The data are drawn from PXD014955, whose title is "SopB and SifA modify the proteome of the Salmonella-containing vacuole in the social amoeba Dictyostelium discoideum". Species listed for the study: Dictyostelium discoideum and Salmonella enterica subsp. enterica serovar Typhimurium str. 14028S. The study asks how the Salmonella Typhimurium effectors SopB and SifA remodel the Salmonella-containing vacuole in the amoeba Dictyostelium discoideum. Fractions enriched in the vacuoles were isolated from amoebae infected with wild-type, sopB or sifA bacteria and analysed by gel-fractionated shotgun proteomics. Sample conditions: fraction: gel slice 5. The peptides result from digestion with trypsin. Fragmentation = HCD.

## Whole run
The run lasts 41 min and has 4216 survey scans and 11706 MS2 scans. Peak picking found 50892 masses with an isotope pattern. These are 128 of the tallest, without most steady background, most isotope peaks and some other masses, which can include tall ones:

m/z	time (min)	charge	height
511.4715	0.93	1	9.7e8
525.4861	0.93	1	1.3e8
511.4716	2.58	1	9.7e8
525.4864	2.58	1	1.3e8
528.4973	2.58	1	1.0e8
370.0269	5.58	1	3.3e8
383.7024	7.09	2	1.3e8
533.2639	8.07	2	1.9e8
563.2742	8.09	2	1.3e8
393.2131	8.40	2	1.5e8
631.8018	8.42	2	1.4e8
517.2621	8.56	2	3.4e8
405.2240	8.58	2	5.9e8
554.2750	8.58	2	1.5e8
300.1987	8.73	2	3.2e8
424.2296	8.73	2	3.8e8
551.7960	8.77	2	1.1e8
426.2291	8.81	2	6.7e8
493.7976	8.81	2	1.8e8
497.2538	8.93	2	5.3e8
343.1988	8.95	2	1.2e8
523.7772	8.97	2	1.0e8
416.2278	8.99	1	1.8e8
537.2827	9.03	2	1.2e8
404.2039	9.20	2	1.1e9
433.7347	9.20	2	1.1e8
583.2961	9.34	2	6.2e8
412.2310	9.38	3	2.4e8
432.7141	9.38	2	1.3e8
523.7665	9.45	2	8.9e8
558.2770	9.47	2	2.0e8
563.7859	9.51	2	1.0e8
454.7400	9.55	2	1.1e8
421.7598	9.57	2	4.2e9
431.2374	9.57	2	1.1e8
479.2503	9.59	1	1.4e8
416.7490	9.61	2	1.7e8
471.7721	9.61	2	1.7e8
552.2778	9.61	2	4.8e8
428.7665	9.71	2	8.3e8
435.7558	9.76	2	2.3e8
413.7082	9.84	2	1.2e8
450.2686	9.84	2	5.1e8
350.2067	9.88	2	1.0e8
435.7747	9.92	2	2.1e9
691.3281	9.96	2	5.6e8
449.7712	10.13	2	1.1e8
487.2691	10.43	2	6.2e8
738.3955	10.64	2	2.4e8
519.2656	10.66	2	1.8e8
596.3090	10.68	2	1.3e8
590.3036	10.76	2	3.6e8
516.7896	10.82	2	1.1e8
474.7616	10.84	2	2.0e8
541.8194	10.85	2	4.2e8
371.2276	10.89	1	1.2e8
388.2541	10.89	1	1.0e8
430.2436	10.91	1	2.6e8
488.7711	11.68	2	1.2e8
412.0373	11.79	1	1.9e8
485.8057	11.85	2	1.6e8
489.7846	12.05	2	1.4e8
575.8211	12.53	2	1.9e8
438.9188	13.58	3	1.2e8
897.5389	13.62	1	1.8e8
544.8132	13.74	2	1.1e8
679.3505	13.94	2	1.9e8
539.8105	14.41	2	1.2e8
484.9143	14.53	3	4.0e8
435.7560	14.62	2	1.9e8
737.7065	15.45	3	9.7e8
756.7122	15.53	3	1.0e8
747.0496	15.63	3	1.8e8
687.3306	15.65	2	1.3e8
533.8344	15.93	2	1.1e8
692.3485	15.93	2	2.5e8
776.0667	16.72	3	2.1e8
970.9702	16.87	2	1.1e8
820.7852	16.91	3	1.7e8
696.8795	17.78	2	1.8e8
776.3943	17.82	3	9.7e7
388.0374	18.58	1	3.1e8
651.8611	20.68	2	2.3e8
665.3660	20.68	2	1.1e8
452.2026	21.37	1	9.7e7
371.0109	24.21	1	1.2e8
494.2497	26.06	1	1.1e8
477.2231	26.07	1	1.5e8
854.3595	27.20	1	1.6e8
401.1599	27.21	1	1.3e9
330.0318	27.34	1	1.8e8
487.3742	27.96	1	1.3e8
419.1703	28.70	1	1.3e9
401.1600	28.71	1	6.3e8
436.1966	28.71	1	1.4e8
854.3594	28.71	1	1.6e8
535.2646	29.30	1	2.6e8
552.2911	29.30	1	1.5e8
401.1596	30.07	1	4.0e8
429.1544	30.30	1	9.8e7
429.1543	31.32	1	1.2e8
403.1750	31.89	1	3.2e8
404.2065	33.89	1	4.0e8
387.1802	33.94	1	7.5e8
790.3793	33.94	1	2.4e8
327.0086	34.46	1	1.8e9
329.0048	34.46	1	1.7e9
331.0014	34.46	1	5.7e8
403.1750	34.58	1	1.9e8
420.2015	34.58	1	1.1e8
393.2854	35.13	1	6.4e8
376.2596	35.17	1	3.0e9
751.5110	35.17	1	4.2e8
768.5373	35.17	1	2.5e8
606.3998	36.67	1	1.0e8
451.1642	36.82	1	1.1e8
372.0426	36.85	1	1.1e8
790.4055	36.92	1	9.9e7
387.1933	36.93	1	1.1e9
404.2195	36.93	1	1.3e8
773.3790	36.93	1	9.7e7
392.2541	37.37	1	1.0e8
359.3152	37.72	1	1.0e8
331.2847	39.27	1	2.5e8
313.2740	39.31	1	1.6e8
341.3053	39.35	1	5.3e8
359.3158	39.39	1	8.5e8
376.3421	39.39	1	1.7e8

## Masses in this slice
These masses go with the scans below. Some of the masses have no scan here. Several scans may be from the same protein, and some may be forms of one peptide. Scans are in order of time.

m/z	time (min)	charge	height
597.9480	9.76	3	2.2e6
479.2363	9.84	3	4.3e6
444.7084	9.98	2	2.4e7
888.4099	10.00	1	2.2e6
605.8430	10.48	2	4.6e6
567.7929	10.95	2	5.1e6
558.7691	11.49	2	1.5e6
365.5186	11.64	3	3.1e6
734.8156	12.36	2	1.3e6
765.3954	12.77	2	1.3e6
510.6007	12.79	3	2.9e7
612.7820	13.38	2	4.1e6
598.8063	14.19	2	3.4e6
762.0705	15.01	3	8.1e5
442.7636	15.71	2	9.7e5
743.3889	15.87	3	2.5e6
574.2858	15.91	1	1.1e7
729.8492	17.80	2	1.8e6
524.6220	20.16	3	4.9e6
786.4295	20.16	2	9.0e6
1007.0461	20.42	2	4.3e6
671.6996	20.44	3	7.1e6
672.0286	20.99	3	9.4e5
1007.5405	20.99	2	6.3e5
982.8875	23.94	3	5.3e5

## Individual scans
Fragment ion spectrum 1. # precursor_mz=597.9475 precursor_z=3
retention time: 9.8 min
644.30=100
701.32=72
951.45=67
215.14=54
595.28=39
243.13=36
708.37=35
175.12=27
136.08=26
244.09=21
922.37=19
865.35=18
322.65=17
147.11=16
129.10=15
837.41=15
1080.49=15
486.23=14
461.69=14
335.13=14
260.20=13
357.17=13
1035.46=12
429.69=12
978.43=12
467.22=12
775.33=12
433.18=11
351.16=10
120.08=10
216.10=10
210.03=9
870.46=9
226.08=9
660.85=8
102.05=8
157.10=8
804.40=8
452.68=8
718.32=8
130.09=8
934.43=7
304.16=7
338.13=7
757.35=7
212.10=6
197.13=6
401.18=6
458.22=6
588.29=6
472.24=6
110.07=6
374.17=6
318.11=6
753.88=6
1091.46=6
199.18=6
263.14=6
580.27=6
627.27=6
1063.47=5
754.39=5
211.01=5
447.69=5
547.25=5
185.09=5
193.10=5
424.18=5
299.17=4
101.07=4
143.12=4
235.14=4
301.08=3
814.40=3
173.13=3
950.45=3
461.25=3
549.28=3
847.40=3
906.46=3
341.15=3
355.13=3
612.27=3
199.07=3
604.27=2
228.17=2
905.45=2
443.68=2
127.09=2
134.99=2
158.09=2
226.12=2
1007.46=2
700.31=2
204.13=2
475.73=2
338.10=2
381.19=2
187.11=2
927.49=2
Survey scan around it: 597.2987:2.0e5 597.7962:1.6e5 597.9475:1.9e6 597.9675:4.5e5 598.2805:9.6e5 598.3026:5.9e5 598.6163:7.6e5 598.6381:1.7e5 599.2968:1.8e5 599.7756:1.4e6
Interpreted peaks:
175.12,y1 +R
304.16,y2 +E
547.25,y4 +NE
644.30,y5 +P
322.65,y5²⁺
870.46,y7 +LL
187.11,b2 +SV
381.19,b3 +H(+57.02)
612.27,b6 +GSS
775.33,b7 +Y
922.37,b8 +M(+15.99)
461.69,b8²⁺
1035.46,b9 +L
158.09,y1-NH3
627.27,y5-NH3
452.68,b8-H2O²⁺
1007.46,a9
338.13,int SSY
341.15,int PNE
102.05,imm(E)
110.07,imm(H)
136.08,imm(Y)
Peptide call: SVH(+57.02)GSSYM(+15.99)LLPNEER [35%]; (+57.02)-SVHGSSYM(+15.99)LLPNEER [35%]; none of these [30%]

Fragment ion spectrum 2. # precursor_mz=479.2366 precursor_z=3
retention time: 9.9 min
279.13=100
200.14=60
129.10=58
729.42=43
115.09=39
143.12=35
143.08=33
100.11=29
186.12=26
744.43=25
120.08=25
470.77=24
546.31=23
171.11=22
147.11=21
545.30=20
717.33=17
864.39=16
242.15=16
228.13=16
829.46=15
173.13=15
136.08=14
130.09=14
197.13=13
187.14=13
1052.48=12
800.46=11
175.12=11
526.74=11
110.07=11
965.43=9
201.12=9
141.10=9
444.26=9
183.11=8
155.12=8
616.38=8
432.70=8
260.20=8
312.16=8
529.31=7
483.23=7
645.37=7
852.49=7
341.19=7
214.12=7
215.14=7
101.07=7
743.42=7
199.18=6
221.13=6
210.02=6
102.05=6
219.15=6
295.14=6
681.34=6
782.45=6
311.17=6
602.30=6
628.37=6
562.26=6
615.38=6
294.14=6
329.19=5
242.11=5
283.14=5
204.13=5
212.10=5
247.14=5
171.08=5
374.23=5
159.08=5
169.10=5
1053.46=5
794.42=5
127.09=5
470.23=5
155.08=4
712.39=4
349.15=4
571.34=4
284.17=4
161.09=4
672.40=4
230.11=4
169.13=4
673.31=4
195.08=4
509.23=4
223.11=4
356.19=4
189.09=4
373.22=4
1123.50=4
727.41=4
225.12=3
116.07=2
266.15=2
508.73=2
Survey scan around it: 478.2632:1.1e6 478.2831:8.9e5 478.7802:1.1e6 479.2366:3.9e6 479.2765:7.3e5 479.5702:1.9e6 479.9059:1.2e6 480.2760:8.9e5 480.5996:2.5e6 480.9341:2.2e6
Interpreted peaks:
147.11,y1 +K
341.19,y2 +H(+57.02)
602.30,y4 +NF
717.33,y5 +D
864.39,y6 +F
432.70,y6²⁺
965.43,y7 +T
483.23,y7²⁺
1052.48,y8 +S
526.74,y8²⁺
1123.50,y9 +A
562.26,y9²⁺
143.08,b2 +AA
242.15,b3 +V
129.10,y1-H2O
130.09,y1-NH3
115.09,a2
212.10,int AAS-H2O
230.11,int AAS
110.07,imm(H)
120.08,imm(F)
Peptide call: AAVAASTFDNFH(+57.02)K [70%]; none of these [30%]

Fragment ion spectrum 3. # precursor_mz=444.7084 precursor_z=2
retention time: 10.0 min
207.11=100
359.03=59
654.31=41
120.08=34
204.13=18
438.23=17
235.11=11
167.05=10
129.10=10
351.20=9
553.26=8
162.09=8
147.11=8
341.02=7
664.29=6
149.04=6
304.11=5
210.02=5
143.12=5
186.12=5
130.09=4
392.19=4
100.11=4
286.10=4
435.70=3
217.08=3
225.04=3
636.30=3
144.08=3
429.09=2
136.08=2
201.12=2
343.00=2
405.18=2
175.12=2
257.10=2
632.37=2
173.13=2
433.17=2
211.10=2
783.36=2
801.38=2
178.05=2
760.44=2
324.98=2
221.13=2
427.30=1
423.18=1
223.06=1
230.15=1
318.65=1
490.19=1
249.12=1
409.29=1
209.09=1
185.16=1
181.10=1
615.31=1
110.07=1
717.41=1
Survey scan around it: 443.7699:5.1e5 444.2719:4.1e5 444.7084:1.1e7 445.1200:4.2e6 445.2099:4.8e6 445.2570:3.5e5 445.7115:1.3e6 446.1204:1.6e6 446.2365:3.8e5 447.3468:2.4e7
Interpreted peaks:
147.11,y1 +K
204.13,y2 +G
351.20,y3 +F
438.23,y4 +S
553.26,y5 +D
654.31,y6 +T
801.38,y7 +F
235.11,b2 +SF
129.10,y1-H2O
130.09,y1-NH3
186.12,y2-H2O
636.30,y6-H2O
318.65,y6-H2O²⁺
783.36,y7-H2O
392.19,y7-H2O²⁺
433.17,b4-H2O
207.11,a2
435.70,precursor-H2O²⁺
217.08,int TD
221.13,int FT-CO
249.12,int FT
286.10,int TDS-H2O
304.11,int TDS
120.08,imm(F)
Peptide call: SFTDSFGK [99%]

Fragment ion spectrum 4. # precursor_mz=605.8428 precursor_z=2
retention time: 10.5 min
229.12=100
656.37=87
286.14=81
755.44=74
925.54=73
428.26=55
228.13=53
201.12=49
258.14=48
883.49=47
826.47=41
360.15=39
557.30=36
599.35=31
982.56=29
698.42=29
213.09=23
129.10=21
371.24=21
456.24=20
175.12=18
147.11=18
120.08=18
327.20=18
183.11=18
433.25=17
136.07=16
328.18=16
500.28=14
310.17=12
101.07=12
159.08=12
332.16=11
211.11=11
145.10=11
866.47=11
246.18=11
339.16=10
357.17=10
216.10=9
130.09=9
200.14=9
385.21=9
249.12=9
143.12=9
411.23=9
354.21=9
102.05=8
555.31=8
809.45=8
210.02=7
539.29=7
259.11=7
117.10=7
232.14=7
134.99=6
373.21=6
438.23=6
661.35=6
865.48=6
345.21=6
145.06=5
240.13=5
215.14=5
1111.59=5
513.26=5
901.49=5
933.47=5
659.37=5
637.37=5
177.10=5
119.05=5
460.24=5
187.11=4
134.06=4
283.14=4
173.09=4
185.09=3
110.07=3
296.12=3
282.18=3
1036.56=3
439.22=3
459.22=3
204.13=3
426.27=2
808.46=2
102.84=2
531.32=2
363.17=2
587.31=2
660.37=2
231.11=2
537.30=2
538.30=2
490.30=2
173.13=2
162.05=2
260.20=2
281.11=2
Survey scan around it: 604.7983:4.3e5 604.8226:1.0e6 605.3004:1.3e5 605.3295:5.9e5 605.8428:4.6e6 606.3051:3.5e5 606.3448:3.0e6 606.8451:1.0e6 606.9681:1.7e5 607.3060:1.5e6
Interpreted peaks:
175.12,y1 +R
371.24,y3 +PV
557.30,y4 +E(+57.02)
656.37,y5 +V
755.44,y6 +V
883.49,y7 +Q
982.56,y8 +V
229.12,b2 +VE
328.18,b3 +V
456.24,b4 +Q
555.31,b5 +V
1036.56,b9
354.21,y3-NH3
539.29,y4-H2O
865.48,y7-H2O
866.47,y7-NH3
433.25,y7-H2O²⁺
211.11,b2-H2O
310.17,b3-H2O
438.23,b4-H2O
439.22,b4-NH3
537.30,b5-H2O
201.12,a2
327.20,int VQV
339.16,int EVQ-H2O
357.17,int EVQ
385.21,int VVE(+57.02)
426.27,int VQVV
513.26,int QVVE(+57.02)
101.07,imm(Q)
102.05,imm(E)
Peptide call: VEVQVVE(+57.02)PVR [65%]; none of these [35%]

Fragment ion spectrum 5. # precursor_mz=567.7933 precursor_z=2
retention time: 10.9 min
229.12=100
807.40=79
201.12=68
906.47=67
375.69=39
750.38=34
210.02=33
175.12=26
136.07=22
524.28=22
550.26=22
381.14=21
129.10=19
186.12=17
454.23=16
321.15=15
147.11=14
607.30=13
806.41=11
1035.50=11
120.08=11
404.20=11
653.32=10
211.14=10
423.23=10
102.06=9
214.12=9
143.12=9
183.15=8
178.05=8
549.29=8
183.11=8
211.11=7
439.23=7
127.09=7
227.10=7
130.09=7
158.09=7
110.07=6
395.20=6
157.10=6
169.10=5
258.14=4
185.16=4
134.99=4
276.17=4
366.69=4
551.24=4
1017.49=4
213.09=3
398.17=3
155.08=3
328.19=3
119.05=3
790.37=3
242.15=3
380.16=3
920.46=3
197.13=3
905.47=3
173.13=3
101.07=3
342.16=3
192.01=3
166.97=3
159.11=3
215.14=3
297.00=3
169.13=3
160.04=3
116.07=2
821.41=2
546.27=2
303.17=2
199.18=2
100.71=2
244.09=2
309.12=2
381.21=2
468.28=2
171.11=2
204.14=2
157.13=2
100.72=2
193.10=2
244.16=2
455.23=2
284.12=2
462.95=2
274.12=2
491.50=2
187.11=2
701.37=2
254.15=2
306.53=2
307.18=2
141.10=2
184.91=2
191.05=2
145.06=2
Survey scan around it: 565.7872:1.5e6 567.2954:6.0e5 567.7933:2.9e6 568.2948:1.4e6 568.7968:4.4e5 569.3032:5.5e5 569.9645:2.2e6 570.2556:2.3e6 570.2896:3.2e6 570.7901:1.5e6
Interpreted peaks:
175.12,y1 +R
276.17,y2 +T
423.23,y3 +F
524.28,y4 +T
653.32,y5 +Q(+0.98)
750.38,y6 +P
375.69,y6²⁺
807.40,y7 +G
404.20,y7²⁺
906.47,y8 +V
1035.50,y9 +E
229.12,b2 +VE
328.19,b3 +V
158.09,y1-NH3
366.69,y6-H2O²⁺
790.37,y7-NH3
395.20,y7-H2O²⁺
1017.49,y9-H2O
211.11,b2-H2O
201.12,a2
127.09,int GP-CO
129.10,int VG-CO
155.08,int GP
157.10,int VG
227.10,int PQ(+0.98)
254.15,int VGP
284.12,int GPQ(+0.98)
102.06,imm(E)
120.08,imm(F)
Peptide call: VEVGPQ(+0.98)TFTR [99%]

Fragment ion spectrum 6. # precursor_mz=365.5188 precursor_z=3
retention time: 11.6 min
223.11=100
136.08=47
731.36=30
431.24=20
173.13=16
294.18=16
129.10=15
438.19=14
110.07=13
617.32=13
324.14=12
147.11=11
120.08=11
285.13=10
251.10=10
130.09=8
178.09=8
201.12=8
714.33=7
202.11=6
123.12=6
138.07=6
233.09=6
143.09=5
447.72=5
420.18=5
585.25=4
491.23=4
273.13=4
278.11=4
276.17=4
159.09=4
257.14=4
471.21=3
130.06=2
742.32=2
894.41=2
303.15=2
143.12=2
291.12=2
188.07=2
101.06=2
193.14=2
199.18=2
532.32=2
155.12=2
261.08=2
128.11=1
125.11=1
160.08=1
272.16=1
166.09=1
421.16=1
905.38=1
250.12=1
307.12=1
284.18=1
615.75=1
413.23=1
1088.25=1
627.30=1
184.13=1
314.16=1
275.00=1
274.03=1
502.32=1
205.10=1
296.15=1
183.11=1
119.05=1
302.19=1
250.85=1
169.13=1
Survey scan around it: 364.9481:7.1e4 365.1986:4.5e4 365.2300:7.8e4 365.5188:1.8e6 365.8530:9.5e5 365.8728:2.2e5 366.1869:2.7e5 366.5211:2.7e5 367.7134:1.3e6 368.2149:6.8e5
Interpreted peaks:
147.11,y1 +K
294.18,y2 +F
431.24,y3 +H
617.32,y4 +W
731.36,y5 +N
447.72,y6²⁺ +Y
491.23,y7²⁺ +S
201.12,b2 +LS
129.10,y1-H2O
130.09,y1-NH3
276.17,y2-H2O
413.23,y3-H2O
714.33,y5-NH3
183.11,b2-H2O
173.13,a2
223.11,int SY-CO
233.09,int SY-H2O
250.12,int YN-CO
251.10,int SY
257.14,int HF-CO
278.11,int YN
285.13,int HF
296.15,int WH-CO
324.14,int WH
438.19,int NWH
471.21,int WHF
585.25,int NWHF
110.07,imm(H)
120.08,imm(F)
136.08,imm(Y)
159.09,imm(W)
Peptide call: LSYNWHFK [99%]

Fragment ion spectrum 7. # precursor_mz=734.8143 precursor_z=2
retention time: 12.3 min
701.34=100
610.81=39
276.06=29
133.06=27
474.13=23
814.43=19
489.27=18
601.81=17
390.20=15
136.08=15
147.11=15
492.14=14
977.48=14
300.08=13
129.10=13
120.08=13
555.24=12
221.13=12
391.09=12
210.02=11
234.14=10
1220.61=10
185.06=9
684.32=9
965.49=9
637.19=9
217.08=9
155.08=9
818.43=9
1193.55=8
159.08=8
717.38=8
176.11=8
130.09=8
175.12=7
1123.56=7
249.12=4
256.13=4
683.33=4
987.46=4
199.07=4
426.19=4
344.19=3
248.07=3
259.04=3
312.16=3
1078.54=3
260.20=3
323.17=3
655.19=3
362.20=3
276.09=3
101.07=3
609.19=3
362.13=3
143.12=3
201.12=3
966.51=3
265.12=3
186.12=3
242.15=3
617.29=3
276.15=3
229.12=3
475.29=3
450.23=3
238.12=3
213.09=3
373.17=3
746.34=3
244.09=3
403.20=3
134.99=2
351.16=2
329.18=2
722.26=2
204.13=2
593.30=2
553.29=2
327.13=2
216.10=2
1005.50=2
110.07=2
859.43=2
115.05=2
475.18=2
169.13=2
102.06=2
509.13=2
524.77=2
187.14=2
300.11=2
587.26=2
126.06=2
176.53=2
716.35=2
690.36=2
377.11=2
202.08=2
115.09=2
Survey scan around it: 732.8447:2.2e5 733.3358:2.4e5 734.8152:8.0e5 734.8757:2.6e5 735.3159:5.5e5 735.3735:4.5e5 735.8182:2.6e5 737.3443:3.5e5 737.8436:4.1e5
Interpreted peaks:
147.11,y1 +K
276.15,y2 +E
390.20,y3 +N
489.27,y4 +V
701.34,y6 +PD
814.43,y7 +I
1078.54,y9 +TY
276.06,b2 +DC(+57.02)
391.09,b3 +D
492.14,b4 +T
129.10,y1-H2O
130.09,y1-NH3
373.17,y3-NH3
587.26,y5-NH3
683.33,y6-H2O
684.32,y6-NH3
474.13,b4-H2O
637.19,b5-H2O
248.07,a2
199.07,int DT-H2O
213.09,int PD
216.10,int NE-CO
217.08,int DT
244.09,int NE
265.12,int TY
312.16,int PDV
377.11,int C(+57.02)DT
426.19,int PDVN
555.24,int PDVNE
102.06,imm(E)
136.08,imm(Y)
Peptide call: DC(+57.02)DTYIPDVNEK [99%]

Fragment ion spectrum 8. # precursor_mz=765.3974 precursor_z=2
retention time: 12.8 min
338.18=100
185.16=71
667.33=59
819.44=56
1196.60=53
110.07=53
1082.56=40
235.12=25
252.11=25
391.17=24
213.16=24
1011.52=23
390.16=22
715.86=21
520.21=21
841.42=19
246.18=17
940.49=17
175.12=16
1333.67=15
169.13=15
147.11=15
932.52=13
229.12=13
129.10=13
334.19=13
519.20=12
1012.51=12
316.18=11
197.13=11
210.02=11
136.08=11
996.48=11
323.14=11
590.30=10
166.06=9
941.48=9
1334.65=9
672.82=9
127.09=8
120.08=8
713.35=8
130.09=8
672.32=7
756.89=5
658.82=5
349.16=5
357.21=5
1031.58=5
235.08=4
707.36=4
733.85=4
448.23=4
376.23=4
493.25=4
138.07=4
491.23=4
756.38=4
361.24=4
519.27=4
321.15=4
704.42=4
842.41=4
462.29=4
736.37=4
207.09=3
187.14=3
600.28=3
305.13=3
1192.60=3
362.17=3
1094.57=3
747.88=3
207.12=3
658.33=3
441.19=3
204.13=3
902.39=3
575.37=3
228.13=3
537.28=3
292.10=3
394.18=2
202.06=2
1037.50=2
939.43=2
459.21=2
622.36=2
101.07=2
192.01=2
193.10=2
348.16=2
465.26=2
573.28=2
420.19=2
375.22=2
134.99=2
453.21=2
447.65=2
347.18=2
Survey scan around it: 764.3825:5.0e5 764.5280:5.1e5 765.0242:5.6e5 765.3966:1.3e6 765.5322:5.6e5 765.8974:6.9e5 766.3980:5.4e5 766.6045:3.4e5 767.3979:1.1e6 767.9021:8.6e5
Interpreted peaks:
175.12,y1 +R
338.18,y2 +Y
453.21,y3 +D
600.28,y4 +F
713.35,y5 +I
841.42,y6 +Q
940.49,y7 +V
1011.52,y8 +A
1082.56,y9 +A
1196.60,y10 +N
1333.67,y11 +H
667.33,y11²⁺
715.86,y12²⁺ +P
197.13,b2 +VP
334.19,b3 +H
448.23,b4 +N
519.27,b5 +A
590.30,b6 +A
1192.60,b11
321.15,y2-NH3
658.33,y11-H2O²⁺
658.82,y11-NH3²⁺
707.36,y12-NH3²⁺
316.18,b3-H2O
573.28,b6-NH3
169.13,a2
756.89,precursor-NH3²⁺
207.12,int PH-CO
228.13,int VQ
235.12,int PH
252.11,int HN
323.14,int HNA
349.16,int PHN
394.18,int HNAA
420.19,int PHNA
491.23,int PHNAA
101.07,imm(Q)
110.07,imm(H)
120.08,imm(F)
136.08,imm(Y)
Peptide call: VPHNAAVQIFDYR [99%]

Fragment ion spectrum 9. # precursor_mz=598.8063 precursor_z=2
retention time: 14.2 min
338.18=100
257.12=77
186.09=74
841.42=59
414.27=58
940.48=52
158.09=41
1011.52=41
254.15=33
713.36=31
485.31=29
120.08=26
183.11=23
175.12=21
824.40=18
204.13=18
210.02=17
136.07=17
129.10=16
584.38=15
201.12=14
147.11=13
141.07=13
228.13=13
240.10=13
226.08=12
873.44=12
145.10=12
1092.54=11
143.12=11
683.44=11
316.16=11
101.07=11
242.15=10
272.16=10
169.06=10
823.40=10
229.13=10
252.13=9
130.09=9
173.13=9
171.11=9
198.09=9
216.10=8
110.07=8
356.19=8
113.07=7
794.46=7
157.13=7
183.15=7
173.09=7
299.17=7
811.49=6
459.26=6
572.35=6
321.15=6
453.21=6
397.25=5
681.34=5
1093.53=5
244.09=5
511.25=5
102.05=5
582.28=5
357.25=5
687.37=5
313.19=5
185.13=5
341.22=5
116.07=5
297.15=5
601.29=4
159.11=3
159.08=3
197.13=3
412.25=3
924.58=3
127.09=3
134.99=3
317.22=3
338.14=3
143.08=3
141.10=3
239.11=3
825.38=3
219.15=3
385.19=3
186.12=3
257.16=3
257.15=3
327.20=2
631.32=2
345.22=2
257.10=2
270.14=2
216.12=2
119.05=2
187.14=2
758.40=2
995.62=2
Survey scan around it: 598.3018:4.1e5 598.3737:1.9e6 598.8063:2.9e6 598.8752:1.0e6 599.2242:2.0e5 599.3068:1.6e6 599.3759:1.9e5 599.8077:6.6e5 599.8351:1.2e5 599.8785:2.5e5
Against scan 8, the neutral mass is about 333.18 Da lighter. The peaks in common include that scan's y1, y2, y3, y5, y6, y7 and y8. Moved by the same mass: scan 8's b5 to 186.09 (b2 here), b6 to 257.12 (b3 here).
Interpreted peaks:
175.12,y1 +R
338.18,y2 +Y
453.21,y3 +D
713.36,y5 +IF
841.42,y6 +Q
940.48,y7 +V
1011.52,y8 +A
186.09,b2 +NA
257.12,b3 +A
356.19,b4 +V
321.15,y2-NH3
823.40,y6-H2O
169.06,b2-NH3
239.11,b3-H2O
240.10,b3-NH3
158.09,a2
229.13,a3
143.08,int AA
143.12,int AV-CO
171.11,int AV
228.13,int VQ
242.15,int QI
299.17,int AVQ
341.22,int VQI
412.25,int AVQI
101.07,imm(Q)
120.08,imm(F)
136.07,imm(Y)
Peptide call: NAAVQIFDYR [99%]

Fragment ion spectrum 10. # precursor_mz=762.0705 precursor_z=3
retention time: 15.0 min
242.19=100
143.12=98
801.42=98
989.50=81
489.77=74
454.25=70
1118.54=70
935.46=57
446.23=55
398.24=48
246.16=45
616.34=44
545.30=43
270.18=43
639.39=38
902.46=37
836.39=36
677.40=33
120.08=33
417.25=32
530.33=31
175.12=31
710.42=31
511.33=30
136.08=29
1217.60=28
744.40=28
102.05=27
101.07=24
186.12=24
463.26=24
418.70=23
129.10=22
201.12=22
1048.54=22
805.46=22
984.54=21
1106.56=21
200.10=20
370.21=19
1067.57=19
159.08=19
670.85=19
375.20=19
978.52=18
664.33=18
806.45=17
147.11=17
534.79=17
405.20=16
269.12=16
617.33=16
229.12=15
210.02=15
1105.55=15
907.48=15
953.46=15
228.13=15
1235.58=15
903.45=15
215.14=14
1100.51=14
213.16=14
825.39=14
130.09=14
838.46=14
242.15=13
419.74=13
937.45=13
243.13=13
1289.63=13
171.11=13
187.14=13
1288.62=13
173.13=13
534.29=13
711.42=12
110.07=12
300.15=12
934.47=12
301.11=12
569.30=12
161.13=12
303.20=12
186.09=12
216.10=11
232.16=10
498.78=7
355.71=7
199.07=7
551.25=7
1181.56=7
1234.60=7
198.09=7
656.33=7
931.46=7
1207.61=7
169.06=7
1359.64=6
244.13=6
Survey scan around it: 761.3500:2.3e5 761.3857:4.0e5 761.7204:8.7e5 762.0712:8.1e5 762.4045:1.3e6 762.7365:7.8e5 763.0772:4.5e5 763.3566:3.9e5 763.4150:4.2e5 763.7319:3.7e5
Interpreted peaks:
175.12,y1 +R
246.16,y2 +A
375.20,y3 +E
446.23,y4 +A
545.30,y5 +V
616.34,y6 +A
744.40,y7 +Q
801.42,y8 +G
902.46,y9 +T
989.50,y10 +S
1118.54,y11 +E
1217.60,y12 +V
171.11,b1 +(+57.02)-L
270.18,b2 +V
398.24,b3 +Q
511.33,b4 +L
639.39,b5 +Q
710.42,b6 +A
935.46,y19-NH3²⁺
1048.54,y21-H2O²⁺
143.12,a1
242.19,a2
159.08,int SA
186.09,int GQ
198.09,int QS-H2O
200.10,int QA
201.12,int VE-CO
216.10,int QS
228.13,int VQ
229.12,int VE
242.15,int QL
300.15,int AVE
370.21,int QLQ
101.07,imm(Q)
102.05,imm(E)
Peptide call: (+57.02)-LVQLQAQSAAVESTGQAVAEAR [85%]; none of these [15%]

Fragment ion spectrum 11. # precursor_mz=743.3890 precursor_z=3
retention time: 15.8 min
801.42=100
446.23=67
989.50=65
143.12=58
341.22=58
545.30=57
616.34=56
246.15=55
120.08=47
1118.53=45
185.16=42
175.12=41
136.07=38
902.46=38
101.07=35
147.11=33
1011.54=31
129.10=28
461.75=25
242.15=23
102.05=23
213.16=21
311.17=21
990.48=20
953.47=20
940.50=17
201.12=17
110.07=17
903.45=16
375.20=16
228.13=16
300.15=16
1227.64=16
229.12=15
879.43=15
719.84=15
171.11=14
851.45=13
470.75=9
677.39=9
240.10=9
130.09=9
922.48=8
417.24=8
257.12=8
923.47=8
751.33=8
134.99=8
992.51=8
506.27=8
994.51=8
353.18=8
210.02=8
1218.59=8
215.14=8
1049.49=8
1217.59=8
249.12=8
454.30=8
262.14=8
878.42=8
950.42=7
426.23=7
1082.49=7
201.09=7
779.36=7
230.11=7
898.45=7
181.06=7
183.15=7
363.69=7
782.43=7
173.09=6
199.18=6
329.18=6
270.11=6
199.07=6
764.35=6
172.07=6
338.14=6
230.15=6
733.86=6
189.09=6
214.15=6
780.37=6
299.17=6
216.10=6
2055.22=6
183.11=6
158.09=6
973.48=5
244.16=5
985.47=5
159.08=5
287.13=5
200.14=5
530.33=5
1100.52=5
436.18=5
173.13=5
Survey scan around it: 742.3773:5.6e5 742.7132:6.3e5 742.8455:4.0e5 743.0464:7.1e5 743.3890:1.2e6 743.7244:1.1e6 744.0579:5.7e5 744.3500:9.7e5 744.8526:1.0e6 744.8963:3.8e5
Relative to scan 10, this peptide measures about 56.04 Da lighter. Recurring here: scan 10's y3, y4, y5, y6, y8, y9, y10 and y11.
Interpreted peaks:
175.12,y1 +R
246.15,y2 +A
375.20,y3 +E
446.23,y4 +A
545.30,y5 +V
616.34,y6 +A
801.42,y8 +GQ
902.46,y9 +T
989.50,y10 +S
1118.53,y11 +E
213.16,b2 +LV
341.22,b3 +Q
454.30,b4 +L
782.43,b7 +QAQ(+0.98)
940.50,b9 +SA
1011.54,b10 +A
158.09,y1-NH3
363.69,y7-H2O²⁺
1100.52,y11-H2O
851.45,b8-H2O
923.47,b9-NH3
994.51,b10-NH3
185.16,a2
143.12,int AV-CO
159.08,int SA
171.11,int AV
173.09,int AQ(+0.98)-CO
189.09,int ST
200.14,int VQ-CO
201.09,int AQ(+0.98)
201.12,int VE-CO
214.15,int QL-CO
228.13,int VQ
229.12,int VE
230.11,int SAA
242.15,int QL
257.12,int GQA
287.13,int TGQ
299.17,int QAV
300.15,int AVE
329.18,int SAAV
101.07,imm(Q)
102.05,imm(E)
Peptide call: LVQLQAQ(+0.98)SAAVESTGQAVAEAR [50%]; LVQLQ(+0.98)AQSAAVESTGQAVAEAR [45%]

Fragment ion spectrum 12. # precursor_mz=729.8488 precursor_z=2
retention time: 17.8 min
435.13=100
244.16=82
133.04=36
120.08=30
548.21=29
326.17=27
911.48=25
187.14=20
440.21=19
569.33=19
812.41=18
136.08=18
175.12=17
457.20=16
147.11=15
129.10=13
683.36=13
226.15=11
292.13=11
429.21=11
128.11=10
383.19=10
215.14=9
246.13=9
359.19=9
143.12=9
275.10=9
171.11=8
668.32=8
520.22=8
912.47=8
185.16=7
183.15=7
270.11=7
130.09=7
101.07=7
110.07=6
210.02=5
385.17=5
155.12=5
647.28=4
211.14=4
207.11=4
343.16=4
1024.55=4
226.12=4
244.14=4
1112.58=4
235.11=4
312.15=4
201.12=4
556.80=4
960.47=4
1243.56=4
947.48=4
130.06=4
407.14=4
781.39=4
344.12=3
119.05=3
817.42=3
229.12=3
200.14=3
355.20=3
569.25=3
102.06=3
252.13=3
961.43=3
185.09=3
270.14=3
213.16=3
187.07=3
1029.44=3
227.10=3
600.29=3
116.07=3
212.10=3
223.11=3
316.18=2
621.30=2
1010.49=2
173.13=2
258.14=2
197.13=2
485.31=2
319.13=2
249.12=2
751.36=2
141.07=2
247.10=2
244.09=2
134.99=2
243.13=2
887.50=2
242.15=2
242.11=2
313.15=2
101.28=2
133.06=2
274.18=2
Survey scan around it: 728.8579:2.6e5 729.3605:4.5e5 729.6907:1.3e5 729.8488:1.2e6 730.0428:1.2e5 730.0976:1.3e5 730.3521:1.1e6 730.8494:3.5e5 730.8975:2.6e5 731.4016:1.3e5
Interpreted peaks:
147.11,y1 +K
244.16,y2 +P
359.19,y3 +D
569.33,y5 +PI
683.36,y6 +N
812.41,y7 +E
911.48,y8 +V
1024.55,y9 +I
275.10,b2 +(-17.03)-QY
435.13,b3 +C(+57.02)
548.21,b4 +I
647.28,b5 +V
129.10,y1-H2O
130.09,y1-NH3
226.15,y2-H2O
247.10,a2
407.14,a3
520.22,a4
183.15,int PI-CO
185.16,int IV-CO
201.12,int VE-CO
211.14,int PI
212.10,int NP
213.16,int IV
229.12,int VE
244.09,int EN
326.17,int PID
343.16,int VEN
440.21,int VENP
101.07,imm(Q)
102.06,imm(E)
133.04,imm(C(cam))
136.08,imm(Y)
Peptide call: (-17.03)-QYC(+57.02)IVENPIDPK [99%]

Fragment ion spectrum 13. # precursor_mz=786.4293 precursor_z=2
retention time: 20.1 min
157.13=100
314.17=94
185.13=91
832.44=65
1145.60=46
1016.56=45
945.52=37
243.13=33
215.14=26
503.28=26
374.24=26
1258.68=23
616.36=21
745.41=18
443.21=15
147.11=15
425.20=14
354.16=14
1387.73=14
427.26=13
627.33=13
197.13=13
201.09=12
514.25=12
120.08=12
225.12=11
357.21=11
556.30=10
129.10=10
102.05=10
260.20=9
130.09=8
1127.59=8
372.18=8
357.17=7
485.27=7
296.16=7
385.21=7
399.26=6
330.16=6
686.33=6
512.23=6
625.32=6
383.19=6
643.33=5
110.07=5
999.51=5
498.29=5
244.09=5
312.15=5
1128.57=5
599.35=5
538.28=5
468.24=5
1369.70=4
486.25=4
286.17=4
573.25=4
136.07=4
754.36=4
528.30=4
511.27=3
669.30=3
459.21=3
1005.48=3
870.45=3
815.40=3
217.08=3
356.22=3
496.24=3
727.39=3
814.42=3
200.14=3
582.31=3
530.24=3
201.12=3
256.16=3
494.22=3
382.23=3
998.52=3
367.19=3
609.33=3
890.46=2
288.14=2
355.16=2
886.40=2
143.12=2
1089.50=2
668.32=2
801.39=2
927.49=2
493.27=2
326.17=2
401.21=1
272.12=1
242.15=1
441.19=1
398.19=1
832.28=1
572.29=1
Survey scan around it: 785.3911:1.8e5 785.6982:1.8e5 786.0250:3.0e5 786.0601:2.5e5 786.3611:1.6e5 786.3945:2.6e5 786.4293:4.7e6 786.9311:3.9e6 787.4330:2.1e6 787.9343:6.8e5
Interpreted peaks:
147.11,y1 +K
260.20,y2 +L
374.24,y3 +N
503.28,y4 +E
616.36,y5 +I
745.41,y6 +E
832.44,y7 +S
945.52,y8 +L
1016.56,y9 +A
1145.60,y10 +E
1258.68,y11 +I
1387.73,y12 +E
185.13,b2 +AI
314.17,b3 +E
427.26,b4 +I
556.30,b5 +E
627.33,b6 +A
129.10,y1-H2O
130.09,y1-NH3
357.21,y3-NH3
485.27,y4-H2O
486.25,y4-NH3
815.40,y7-NH3
1127.59,y10-H2O
1128.57,y10-NH3
296.16,b3-H2O
538.28,b5-H2O
609.33,b6-H2O
157.13,a2
286.17,a3
399.26,a4
528.30,a5
201.09,int EA
201.12,int LS
215.14,int IE-CO
217.08,int SE
225.12,int IE-H2O
243.13,int IE
244.09,int EN
312.15,int LSE-H2O
330.16,int LSE
354.16,int EIE-H2O
356.22,int IEI
357.17,int IEN
372.18,int EIE
443.21,int EIEA
459.21,int SEIE
102.05,imm(E)
Peptide call: AIEIEALSEIENLK [99%]

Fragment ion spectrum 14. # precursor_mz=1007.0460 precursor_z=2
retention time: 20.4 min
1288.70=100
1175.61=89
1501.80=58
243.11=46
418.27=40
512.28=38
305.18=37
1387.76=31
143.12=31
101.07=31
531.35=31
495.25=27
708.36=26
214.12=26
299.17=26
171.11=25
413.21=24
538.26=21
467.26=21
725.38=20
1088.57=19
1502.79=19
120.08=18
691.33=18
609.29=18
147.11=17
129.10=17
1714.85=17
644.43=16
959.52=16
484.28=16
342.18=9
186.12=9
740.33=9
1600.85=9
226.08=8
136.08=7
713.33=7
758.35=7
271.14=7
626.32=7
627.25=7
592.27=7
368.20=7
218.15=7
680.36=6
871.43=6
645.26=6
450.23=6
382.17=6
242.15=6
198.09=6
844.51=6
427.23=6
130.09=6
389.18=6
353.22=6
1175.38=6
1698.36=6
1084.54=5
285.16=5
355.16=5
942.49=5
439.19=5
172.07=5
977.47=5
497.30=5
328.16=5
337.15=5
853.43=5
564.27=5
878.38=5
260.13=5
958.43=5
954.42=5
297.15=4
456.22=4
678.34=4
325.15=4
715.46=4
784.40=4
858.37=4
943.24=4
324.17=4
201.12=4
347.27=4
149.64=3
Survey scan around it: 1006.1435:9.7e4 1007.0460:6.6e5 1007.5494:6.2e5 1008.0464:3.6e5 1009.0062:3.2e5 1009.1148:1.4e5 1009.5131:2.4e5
Interpreted peaks:
147.11,y1 +K
218.15,y2 +A
305.18,y3 +S
418.27,y4 +L
531.35,y5 +L
644.43,y6 +L
715.46,y7 +A
844.51,y8 +E
959.52,y9 +D
1088.57,y10 +E
1175.61,y11 +S
1288.70,y12 +L
1387.76,y13 +V
1501.80,y14 +N
171.11,b2 +GI
299.17,b3 +Q
413.21,b4 +N
512.28,b5 +V
626.32,b6 +N
725.38,b7 +V
129.10,y1-H2O
130.09,y1-NH3
201.12,y2-NH3
495.25,b5-NH3
609.29,b6-NH3
708.36,b7-NH3
143.12,a2
484.28,a5
186.12,int NV-CO
214.12,int NV
242.15,int IQ
243.11,int QN
328.16,int NVN
342.18,int QNV
427.23,int NVNV
456.22,int QNVN
101.07,imm(Q)
Peptide call: GIQNVNVLSEDEALLLSAK [99%]

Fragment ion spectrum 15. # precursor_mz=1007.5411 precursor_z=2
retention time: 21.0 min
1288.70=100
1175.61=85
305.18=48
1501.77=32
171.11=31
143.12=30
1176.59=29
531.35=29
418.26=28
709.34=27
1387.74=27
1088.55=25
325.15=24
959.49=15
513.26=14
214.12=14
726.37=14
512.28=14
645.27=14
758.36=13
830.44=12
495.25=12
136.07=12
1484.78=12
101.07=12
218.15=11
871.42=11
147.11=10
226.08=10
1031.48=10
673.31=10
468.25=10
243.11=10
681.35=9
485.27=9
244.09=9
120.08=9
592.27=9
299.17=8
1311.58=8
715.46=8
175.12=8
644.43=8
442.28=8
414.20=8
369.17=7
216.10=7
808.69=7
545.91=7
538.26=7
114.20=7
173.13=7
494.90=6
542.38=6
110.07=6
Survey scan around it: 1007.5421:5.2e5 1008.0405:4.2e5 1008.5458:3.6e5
Against scan 14, this peptide measures about 0.99 Da heavier. The peaks in common include that scan's y3, y4, y5, y6, y7, y11, y12 and y13. Moved by the same mass: scan 14's b4 to 414.20, b5 to 513.26, b7 to 726.37.
Interpreted peaks:
147.11,y1 +K
218.15,y2 +A
305.18,y3 +S
418.26,y4 +L
531.35,y5 +L
644.43,y6 +L
715.46,y7 +A
1175.61,y11
1288.70,y12 +L
1387.74,y13 +V
171.11,b2 +GI
299.17,b3 +Q
414.20,b4 +N(+0.98)
513.26,b5 +V
726.37,b7 +NV
1484.78,y14-NH3
495.25,b5-H2O
709.34,b7-NH3
143.12,a2
214.12,int VN
216.10,int QN(+0.98)-CO
244.09,int QN(+0.98)
101.07,imm(Q)
Peptide call: GIQN(+0.98)VNVLSEDEALLLSAK [90%]; GIQ(+0.98)NVNVLSEDEALLLSAK [5%]

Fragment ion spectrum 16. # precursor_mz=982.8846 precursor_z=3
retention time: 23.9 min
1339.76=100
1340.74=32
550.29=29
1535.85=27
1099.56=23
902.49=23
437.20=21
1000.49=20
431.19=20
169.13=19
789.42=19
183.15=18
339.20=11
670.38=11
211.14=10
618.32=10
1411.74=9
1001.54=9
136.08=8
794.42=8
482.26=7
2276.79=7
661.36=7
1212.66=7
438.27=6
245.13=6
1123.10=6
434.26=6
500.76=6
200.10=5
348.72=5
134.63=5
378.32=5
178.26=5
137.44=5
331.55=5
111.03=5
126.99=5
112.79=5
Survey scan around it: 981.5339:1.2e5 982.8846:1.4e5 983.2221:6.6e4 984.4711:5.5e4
Interpreted peaks:
661.36,y6
789.42,y7 +Q
902.49,y8 +I
1339.76,y12
670.38,y12²⁺
245.13,b2 +PF
618.32,b5 +PLY
1212.66,b11
1411.74,b13 +AQ
183.15,int PL-CO
200.10,int AQ
211.14,int PL
339.20,int PLQ
438.27,int VPLQ
482.26,int PGEVV
136.08,imm(Y)
Peptide call: PFPLYPGEVVIAQPVPLQVIQTNSALR [90%]

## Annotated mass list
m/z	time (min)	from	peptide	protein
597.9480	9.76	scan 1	SVH(+57.02)GSSYM(+15.99)LLPNEER (only a guess)	mvpB, if the peptide is right
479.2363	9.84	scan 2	AAVAASTFDNFH(+57.02)K (uncertain)	mvpB, if the peptide is right
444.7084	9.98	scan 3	SFTDSFGK	mvpB
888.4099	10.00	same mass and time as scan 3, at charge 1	SFTDSFGK	mvpB
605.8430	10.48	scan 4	VEVQVVE(+57.02)PVR (uncertain)	mvpB, if the peptide is right
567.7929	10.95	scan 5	VEVGPQ(+0.98)TFTR	mvpB (or a close relative)
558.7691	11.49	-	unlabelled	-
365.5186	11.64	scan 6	LSYNWHFK	mvpB
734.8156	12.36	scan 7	DC(+57.02)DTYIPDVNEK	mvpB
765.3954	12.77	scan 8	VPHNAAVQIFDYR	mvpB
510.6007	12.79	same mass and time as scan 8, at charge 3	VPHNAAVQIFDYR	mvpB
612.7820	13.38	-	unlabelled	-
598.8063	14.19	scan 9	NAAVQIFDYR	mvpB
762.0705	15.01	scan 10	(+57.02)-LVQLQAQSAAVESTGQAVAEAR	mvpB
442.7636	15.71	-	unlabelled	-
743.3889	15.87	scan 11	LVQLQAQ(+0.98)SAAVESTGQAVAEAR (site uncertain)	mvpB
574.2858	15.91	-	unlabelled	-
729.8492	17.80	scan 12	(-17.03)-QYC(+57.02)IVENPIDPK	mvpB
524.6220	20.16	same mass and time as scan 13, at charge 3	AIEIEALSEIENLK	mvpB
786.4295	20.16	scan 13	AIEIEALSEIENLK	mvpB
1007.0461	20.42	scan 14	GIQNVNVLSEDEALLLSAK	mvpB
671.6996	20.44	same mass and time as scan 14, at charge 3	GIQNVNVLSEDEALLLSAK	mvpB
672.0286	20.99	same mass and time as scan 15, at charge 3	GIQN(+0.98)VNVLSEDEALLLSAK (site uncertain)	mvpB
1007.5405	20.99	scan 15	GIQN(+0.98)VNVLSEDEALLLSAK (site uncertain)	mvpB
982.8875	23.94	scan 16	PFPLYPGEVVIAQPVPLQVIQTNSALR	mvpB

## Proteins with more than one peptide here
- Scans 3, 5, 6, 7, 8, 9, 10, 11, 12, 13, 14, 15 and 16: 11 peptides of Major vault protein beta (mvpB, P54659). These scans cover residues 31-40, 100-126, 242-249, 263-274, 288-299, 328-346, 463-475, 542-549, 692-713 and 736-749 of its 846 residues. 1 of the peptides could also come from a close relative. Scans 1, 2 and 4 may belong here too.